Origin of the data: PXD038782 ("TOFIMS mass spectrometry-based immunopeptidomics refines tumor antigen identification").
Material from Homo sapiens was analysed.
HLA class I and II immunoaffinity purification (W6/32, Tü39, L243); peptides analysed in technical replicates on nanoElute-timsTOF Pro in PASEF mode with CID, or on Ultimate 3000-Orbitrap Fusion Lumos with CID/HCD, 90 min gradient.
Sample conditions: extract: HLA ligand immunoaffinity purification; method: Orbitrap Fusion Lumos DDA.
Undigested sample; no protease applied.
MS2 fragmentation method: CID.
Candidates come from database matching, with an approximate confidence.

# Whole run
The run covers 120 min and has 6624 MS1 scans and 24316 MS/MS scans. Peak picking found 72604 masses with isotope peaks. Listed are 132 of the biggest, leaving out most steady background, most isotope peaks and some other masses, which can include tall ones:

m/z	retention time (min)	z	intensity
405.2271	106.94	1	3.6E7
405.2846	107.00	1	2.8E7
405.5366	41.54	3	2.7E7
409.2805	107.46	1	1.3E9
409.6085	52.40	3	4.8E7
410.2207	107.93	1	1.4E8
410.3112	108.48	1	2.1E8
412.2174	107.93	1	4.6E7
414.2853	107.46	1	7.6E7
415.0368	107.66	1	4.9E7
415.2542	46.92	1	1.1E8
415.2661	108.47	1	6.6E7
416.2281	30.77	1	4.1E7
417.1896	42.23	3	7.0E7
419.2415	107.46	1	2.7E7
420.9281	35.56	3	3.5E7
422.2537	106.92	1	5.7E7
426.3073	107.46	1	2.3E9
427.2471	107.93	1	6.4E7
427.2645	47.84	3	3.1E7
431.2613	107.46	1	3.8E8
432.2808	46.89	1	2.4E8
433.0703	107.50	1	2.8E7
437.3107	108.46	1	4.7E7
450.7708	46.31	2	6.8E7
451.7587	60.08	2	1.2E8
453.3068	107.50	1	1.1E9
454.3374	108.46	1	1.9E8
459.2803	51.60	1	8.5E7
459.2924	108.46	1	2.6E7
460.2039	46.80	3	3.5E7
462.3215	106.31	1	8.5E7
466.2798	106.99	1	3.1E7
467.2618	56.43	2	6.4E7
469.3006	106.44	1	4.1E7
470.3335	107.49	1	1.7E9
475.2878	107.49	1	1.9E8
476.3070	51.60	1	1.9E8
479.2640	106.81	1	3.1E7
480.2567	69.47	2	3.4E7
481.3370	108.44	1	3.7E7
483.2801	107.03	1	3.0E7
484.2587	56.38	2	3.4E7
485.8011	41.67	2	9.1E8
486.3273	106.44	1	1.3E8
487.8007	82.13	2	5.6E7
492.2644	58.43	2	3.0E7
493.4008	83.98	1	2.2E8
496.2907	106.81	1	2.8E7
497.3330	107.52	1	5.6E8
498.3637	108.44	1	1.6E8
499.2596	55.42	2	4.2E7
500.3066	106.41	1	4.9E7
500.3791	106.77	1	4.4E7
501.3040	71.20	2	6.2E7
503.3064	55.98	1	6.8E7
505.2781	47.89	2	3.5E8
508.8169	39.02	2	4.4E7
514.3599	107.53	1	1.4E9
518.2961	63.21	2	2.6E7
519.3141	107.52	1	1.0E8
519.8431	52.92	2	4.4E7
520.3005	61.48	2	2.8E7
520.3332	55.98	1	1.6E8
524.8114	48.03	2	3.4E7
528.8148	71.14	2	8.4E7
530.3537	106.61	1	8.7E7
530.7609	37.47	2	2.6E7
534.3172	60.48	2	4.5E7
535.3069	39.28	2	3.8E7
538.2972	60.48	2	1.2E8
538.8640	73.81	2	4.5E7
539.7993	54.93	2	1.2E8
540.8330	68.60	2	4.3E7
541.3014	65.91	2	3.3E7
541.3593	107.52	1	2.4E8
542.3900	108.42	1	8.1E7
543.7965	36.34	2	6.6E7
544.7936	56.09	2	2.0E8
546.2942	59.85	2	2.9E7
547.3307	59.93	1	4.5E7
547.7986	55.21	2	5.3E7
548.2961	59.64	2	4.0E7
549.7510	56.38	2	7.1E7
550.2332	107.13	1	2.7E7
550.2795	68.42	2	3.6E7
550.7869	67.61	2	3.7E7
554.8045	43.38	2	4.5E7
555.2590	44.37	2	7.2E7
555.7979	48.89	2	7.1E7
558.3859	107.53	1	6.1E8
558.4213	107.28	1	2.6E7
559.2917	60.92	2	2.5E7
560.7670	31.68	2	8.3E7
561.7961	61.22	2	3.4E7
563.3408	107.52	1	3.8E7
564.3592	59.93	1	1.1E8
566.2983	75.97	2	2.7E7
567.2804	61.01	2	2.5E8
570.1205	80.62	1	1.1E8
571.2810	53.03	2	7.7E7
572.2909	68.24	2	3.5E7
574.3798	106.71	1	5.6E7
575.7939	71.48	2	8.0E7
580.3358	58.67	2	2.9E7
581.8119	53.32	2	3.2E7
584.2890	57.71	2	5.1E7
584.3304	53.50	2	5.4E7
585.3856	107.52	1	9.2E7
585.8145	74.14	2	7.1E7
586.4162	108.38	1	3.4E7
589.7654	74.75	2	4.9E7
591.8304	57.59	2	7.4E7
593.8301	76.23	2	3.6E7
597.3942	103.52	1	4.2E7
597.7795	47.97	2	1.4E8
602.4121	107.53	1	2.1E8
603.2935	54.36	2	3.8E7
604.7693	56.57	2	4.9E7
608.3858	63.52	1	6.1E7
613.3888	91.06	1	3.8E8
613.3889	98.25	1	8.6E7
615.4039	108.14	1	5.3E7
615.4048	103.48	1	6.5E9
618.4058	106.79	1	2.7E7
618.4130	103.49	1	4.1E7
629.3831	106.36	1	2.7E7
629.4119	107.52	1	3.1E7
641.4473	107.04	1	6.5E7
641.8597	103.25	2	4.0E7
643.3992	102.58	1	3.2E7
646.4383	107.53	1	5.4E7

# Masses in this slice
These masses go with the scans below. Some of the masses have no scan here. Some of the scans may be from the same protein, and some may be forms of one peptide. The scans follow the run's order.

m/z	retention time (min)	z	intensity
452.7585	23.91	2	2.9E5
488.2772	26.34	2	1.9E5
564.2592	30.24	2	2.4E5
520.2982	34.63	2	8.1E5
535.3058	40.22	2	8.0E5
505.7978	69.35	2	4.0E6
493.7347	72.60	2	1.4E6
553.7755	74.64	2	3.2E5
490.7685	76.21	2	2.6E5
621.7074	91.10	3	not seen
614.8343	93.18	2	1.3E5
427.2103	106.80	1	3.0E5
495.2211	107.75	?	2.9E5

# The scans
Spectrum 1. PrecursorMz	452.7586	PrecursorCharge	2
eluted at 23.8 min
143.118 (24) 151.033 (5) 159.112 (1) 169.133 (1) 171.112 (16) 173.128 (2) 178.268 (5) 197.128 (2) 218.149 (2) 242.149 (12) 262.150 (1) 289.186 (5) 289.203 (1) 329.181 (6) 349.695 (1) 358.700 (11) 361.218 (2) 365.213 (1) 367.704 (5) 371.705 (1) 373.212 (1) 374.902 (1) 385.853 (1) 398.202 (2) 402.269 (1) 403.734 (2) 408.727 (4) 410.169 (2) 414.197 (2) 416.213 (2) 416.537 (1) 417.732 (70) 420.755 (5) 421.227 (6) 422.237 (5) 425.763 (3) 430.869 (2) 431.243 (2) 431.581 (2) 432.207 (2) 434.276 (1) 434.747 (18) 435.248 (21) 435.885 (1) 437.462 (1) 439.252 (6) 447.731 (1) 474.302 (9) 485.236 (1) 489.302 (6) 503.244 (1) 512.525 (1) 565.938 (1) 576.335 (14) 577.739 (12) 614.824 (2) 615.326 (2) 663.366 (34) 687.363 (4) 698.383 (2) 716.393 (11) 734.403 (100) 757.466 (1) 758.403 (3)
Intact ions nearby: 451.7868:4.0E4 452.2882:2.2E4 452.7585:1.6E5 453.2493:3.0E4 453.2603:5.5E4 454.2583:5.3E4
Annotation:
734.403 y8
663.366 y7
143.118 a2
171.112 b2
576.335 y6
242.149 b3
716.393 y8-H2O
358.700 y8-H2O++
489.302 y5
329.181 b4
289.186 y3
367.704 y8++
687.363 b8
758.403 b9
218.149 y2
416.213 b5
398.202 b5-H2O
485.236 b6-H2O
503.244 b6
402.269 y4
Interpretation: GIASSSIAAK 0.99

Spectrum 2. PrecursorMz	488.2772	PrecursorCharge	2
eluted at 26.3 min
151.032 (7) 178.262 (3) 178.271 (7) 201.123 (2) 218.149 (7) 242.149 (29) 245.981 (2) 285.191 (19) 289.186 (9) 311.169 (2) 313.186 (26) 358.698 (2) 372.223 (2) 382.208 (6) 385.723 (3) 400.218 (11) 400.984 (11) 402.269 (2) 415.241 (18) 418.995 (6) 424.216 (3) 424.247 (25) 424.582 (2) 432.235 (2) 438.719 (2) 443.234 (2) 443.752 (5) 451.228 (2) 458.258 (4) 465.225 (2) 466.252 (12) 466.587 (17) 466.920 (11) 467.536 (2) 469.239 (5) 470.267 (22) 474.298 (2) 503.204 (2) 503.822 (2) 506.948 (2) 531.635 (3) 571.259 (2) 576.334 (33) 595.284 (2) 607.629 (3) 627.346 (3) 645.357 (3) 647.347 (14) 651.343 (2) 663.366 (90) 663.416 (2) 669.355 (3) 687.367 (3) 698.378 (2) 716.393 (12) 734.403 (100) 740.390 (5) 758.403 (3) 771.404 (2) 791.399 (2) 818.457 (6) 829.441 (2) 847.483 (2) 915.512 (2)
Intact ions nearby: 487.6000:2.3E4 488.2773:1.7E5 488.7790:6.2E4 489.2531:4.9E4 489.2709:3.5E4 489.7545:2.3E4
Relative to scan 1, the neutral mass is about 71.04 Da heavier. Recurring here: that scan's y2, y3, y4, y6, y7 and y8. Moved by the same mass: that scan's b2 to 242.149 (b3 here), b3 to 313.186 (b4 here), b4 to 400.218 (b5 here), b8 to 758.403 (b9 here), b9 to 829.441 (b10 here).
Annotation:
734.403 y8
663.366 y7
576.334 y6
242.149 b3
313.186 b4
424.247 y9++
285.191 a4
415.241 y9-H2O++
716.393 y8-H2O
400.218 b5
289.186 y3
218.149 y2
382.208 b5-H2O
469.239 b6-H2O
443.752 y10-H2O++
740.390 b9-H2O
645.357 y7-H2O
687.367 b8
758.403 b9
669.355 b8-H2O
372.223 a5
829.441 b10
847.483 y9
358.698 y8-H2O++
402.269 y4
201.123 y2-NH3
Interpretation: AGIASSSIAAK 0.99

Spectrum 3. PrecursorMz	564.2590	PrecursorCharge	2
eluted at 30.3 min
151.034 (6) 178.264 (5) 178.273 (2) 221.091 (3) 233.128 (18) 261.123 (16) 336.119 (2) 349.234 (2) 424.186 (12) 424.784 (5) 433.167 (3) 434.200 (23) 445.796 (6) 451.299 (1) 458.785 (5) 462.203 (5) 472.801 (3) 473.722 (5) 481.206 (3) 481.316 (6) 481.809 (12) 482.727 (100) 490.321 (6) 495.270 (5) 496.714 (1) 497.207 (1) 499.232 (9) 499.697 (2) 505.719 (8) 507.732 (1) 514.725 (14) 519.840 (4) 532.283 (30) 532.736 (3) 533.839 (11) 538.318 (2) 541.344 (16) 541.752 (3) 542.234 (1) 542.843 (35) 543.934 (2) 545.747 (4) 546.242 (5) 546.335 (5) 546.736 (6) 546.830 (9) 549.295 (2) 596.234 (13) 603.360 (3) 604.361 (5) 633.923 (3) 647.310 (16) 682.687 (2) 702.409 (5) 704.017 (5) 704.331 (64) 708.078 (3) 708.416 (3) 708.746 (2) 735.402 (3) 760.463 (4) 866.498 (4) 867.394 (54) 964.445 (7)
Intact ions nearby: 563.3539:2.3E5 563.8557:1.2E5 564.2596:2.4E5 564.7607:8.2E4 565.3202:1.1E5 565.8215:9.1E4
Annotation:
482.727 y9++
704.331 y7
867.394 y8
532.283 y5
434.200 y8++
233.128 a2
261.123 b2
647.310 y6
596.234 b5
424.186 b3
505.719 b9++
964.445 y9
462.203 b8++
473.722 y9-H2O++
221.091 int(YG)
481.206 b4
336.119 int(YGD)
497.207 b9-NH3++
496.714 b9-H2O++
Interpretation: YPYGDGNRSV 0.99

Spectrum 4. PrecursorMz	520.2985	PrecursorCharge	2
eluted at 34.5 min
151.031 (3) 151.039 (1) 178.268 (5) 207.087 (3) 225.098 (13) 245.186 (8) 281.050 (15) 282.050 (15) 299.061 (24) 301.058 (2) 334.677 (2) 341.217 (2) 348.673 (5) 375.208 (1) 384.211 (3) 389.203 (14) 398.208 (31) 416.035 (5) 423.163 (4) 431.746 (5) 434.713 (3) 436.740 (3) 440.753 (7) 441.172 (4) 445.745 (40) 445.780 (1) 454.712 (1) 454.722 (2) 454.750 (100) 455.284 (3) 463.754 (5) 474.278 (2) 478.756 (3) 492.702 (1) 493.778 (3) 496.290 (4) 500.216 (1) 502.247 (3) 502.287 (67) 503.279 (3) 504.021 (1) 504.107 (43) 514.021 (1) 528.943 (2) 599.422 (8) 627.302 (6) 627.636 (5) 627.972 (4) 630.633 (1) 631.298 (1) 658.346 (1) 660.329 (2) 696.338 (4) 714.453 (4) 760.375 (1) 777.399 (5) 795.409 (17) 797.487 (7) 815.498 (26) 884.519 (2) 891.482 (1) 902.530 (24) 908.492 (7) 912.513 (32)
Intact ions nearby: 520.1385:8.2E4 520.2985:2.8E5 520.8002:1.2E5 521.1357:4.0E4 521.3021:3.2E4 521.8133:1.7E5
Annotation:
454.750 b8++
445.745 b8-H2O++
398.208 b7++
815.498 y7
902.530 y8
795.409 b7
389.203 b7-H2O++
225.098 b2
599.422 y5
245.186 y2
908.492 b8
797.487 y7-H2O
348.673 b6++
777.399 b7-H2O
714.453 y6
696.338 b6
441.172 b4
423.163 b4-H2O
207.087 b2-H2O
884.519 y8-H2O
Interpretation: HSTDRVVLI 0.99

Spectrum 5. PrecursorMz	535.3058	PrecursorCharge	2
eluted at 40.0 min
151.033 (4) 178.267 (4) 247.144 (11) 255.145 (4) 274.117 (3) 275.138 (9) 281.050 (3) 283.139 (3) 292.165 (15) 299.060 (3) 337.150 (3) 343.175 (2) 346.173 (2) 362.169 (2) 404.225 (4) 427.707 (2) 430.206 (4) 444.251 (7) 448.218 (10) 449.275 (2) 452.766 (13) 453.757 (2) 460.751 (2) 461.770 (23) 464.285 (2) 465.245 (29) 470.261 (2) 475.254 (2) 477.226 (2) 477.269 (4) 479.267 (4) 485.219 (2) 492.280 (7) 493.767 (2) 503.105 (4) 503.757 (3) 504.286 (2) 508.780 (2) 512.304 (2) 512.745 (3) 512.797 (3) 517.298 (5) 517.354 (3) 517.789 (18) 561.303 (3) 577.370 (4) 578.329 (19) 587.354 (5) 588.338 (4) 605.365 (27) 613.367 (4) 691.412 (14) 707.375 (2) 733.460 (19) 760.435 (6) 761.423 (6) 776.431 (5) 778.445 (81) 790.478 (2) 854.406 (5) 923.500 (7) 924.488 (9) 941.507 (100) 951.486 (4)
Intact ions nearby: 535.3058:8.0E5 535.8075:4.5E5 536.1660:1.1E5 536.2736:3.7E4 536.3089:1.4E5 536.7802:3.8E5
Annotation:
941.507 y8
778.445 y7
465.245 y4
605.365 b5
578.329 y5
733.460 b6
292.165 b2
691.412 y6
452.766 b8++
448.218 y4-NH3
275.138 b2-NH3
924.488 y8-NH3
492.280 b4
923.500 y8-H2O
444.251 b8-NH3++
760.435 y7-H2O
761.423 y7-NH3
587.354 b5-H2O
477.269 int(YSLI)
577.370 a5
588.338 b5-NH3
337.150 y3
561.303 y5-NH3
790.478 b7
475.254 b4-NH3
464.285 a4
362.169 b3-NH3
Interpretation: KYSLIKGNF 0.99

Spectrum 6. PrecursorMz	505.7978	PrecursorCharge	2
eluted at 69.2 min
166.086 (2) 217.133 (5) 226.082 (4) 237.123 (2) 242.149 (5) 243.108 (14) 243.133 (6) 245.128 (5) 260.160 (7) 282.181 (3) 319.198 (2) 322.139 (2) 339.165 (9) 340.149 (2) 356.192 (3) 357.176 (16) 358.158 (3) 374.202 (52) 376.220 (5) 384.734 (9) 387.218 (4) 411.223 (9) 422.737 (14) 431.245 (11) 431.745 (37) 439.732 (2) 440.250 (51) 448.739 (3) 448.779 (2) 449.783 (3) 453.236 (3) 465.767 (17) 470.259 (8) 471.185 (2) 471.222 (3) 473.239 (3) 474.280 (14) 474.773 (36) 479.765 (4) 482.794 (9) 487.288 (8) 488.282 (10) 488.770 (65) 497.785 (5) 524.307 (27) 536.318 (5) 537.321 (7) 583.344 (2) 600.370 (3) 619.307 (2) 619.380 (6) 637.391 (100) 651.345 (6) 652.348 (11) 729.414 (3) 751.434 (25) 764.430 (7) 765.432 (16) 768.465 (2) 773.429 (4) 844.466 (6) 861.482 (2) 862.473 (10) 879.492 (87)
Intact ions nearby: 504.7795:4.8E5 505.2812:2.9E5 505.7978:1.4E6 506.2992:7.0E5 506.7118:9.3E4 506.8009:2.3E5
Annotation:
637.391 b6
879.492 b8
374.202 y3
524.307 b5
751.434 b7
357.176 y3-NH3
243.108 int(NQ)
862.473 b8-NH3
411.223 b4
470.259 y4-NH3
487.288 y4
260.160 y2
243.133 y2-NH3
619.380 b6-H2O
242.149 y2-H2O
600.370 y5
729.414 y6
282.181 b3
356.192 y3-H2O
861.482 b8-H2O
583.344 y5-NH3
Interpretation: LPAELINQI 0.98

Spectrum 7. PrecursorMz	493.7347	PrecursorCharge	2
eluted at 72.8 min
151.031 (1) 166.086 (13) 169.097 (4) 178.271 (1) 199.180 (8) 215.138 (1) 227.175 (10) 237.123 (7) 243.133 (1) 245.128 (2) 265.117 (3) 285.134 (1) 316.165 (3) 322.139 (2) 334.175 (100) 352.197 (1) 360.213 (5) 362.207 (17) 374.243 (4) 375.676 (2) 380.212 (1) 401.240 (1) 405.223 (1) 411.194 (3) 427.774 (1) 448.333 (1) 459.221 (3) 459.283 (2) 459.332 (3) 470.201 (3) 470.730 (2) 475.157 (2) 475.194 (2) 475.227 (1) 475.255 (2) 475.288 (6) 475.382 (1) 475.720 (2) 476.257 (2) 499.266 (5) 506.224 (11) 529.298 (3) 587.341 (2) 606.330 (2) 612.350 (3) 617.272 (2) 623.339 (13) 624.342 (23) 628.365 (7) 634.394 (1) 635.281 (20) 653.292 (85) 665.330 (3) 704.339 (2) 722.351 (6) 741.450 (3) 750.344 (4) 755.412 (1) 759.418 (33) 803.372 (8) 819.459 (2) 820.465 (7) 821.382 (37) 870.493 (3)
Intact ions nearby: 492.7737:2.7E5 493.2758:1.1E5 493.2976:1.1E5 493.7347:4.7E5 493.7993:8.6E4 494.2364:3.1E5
Annotation:
334.175 y3
653.292 b6
821.382 b8
635.281 b6-H2O
166.086 y1
506.224 b5
803.372 b8-H2O
237.123 y2
722.351 y7
169.097 int(PA)
750.344 b7
265.117 b2
316.165 y3-H2O
665.330 y6
245.128 int(FP)
322.139 b3
704.339 y7-H2O
Interpretation: TYGPSFPAF 0.99

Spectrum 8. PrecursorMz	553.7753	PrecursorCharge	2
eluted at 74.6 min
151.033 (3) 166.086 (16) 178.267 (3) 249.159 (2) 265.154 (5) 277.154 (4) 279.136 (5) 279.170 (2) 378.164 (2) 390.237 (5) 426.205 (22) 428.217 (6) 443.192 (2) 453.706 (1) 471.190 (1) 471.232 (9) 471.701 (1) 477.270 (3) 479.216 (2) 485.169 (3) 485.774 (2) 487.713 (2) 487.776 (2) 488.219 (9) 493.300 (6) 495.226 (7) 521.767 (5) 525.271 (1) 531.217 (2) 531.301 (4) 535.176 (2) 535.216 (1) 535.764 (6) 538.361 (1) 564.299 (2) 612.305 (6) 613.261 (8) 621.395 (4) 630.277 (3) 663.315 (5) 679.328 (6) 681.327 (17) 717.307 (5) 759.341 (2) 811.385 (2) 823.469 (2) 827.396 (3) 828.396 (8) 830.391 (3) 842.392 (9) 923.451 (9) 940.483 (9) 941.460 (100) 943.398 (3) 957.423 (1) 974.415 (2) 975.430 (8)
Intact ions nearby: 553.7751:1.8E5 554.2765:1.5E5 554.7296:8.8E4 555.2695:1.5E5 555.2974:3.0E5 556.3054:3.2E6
Annotation:
941.460 b8
166.086 y1
923.451 b8-H2O
842.392 b7
428.217 y3
679.328 b6
717.307 y6
265.154 y2
390.237 b3
277.154 b2
477.270 b4
830.391 y7
630.277 y5
378.164 int(DYV)
249.159 a2
564.299 b5
Interpretation: IYISSDYVF 0.99

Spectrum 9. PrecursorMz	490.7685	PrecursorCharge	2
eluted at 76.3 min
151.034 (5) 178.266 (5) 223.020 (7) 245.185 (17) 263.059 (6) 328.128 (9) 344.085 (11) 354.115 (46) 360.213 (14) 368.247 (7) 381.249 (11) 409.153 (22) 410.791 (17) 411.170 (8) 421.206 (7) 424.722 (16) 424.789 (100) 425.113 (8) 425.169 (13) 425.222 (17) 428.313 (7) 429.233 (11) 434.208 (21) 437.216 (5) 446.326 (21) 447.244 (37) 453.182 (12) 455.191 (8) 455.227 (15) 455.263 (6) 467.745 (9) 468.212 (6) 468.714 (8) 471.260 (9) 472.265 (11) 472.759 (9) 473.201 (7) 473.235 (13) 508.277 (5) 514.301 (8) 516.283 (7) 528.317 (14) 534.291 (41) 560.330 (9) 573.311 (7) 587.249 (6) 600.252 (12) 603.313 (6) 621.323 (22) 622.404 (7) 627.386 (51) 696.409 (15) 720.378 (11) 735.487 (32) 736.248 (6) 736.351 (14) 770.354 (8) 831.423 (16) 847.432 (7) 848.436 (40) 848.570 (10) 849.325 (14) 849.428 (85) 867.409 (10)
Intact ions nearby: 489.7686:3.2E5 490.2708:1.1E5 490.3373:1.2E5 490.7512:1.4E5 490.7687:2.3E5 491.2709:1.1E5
Annotation:
849.428 b8
534.291 b5
447.244 y4
621.323 b6
245.185 y2
831.423 b8-H2O
360.213 y3
736.351 b7
429.233 y4-H2O
560.330 y5
421.206 b4
516.283 b5-H2O
603.313 b6-H2O
Interpretation: VYGTLSDLL 0.99

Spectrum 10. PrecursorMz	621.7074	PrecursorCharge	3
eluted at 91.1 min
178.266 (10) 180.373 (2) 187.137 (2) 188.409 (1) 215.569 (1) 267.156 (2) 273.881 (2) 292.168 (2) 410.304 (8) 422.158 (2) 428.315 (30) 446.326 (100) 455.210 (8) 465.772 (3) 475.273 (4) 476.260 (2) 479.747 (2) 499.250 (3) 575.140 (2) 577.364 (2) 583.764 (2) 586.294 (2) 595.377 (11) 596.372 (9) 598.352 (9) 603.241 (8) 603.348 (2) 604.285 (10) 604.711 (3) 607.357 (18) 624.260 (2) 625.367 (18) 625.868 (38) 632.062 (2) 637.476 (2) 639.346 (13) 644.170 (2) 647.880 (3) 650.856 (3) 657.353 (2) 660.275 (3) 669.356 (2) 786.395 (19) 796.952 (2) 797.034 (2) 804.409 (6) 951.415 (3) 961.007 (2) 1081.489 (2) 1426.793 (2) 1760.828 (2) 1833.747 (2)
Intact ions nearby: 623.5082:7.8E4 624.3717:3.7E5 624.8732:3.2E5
Annotation: no assignments
Interpretation: no peptide assigned

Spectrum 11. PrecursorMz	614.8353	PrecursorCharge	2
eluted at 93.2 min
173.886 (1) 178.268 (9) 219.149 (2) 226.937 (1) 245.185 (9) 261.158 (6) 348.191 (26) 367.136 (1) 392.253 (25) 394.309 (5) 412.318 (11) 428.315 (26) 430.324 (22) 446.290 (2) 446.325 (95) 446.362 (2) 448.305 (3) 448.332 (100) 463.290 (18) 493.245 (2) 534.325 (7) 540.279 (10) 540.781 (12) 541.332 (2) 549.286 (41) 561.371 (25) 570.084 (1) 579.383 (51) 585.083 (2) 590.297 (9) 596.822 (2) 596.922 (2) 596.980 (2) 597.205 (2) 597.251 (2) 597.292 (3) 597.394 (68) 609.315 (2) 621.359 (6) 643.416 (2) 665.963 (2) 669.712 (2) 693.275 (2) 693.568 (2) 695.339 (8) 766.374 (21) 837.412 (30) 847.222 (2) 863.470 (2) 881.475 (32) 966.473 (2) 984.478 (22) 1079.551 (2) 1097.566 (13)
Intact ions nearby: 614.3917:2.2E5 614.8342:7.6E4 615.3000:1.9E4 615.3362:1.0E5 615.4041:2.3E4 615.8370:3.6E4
Annotation:
881.475 y8
837.412 b8
348.191 b3
392.253 y3
984.478 b9
766.374 b7
463.290 y4
1097.566 b10
245.185 y2
590.297 b5-H2O
695.339 b6
534.325 y5
621.359 y6
1079.551 b10-H2O
966.473 b9-H2O
219.149 a2
863.470 y8-H2O
Interpretation: VFTPYSAAFLL 0.99

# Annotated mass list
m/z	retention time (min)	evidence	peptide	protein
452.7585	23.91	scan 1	GIASSSIAAK	IFI27
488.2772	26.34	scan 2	AGIASSSIAAK	IFI27
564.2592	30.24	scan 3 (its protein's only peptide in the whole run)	YPYGDGNRSV	BAG4 (rests on one peptide)
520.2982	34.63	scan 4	HSTDRVVLI	HNRNPK
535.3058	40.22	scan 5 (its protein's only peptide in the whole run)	KYSLIKGNF	S100A8 (rests on one peptide)
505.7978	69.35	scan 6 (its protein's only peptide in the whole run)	LPAELINQI	NACC1 (rests on one peptide)
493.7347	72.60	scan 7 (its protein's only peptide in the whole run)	TYGPSFPAF	RALGAPB (rests on one peptide)
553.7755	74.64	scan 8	IYISSDYVF	MAT2B
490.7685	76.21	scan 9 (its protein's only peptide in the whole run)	VYGTLSDLL	KCTD9 (rests on one peptide)
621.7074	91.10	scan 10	not assigned	-
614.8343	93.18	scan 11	VFTPYSAAFLL	KCNH2 (or a close relative)
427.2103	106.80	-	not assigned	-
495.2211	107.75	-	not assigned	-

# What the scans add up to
- Scans 1 and 2: 2 peptides of Interferon alpha-inducible protein 27, mitochondrial (IFI27, P40305). These scans cover residues 59-69 of its 122 residues.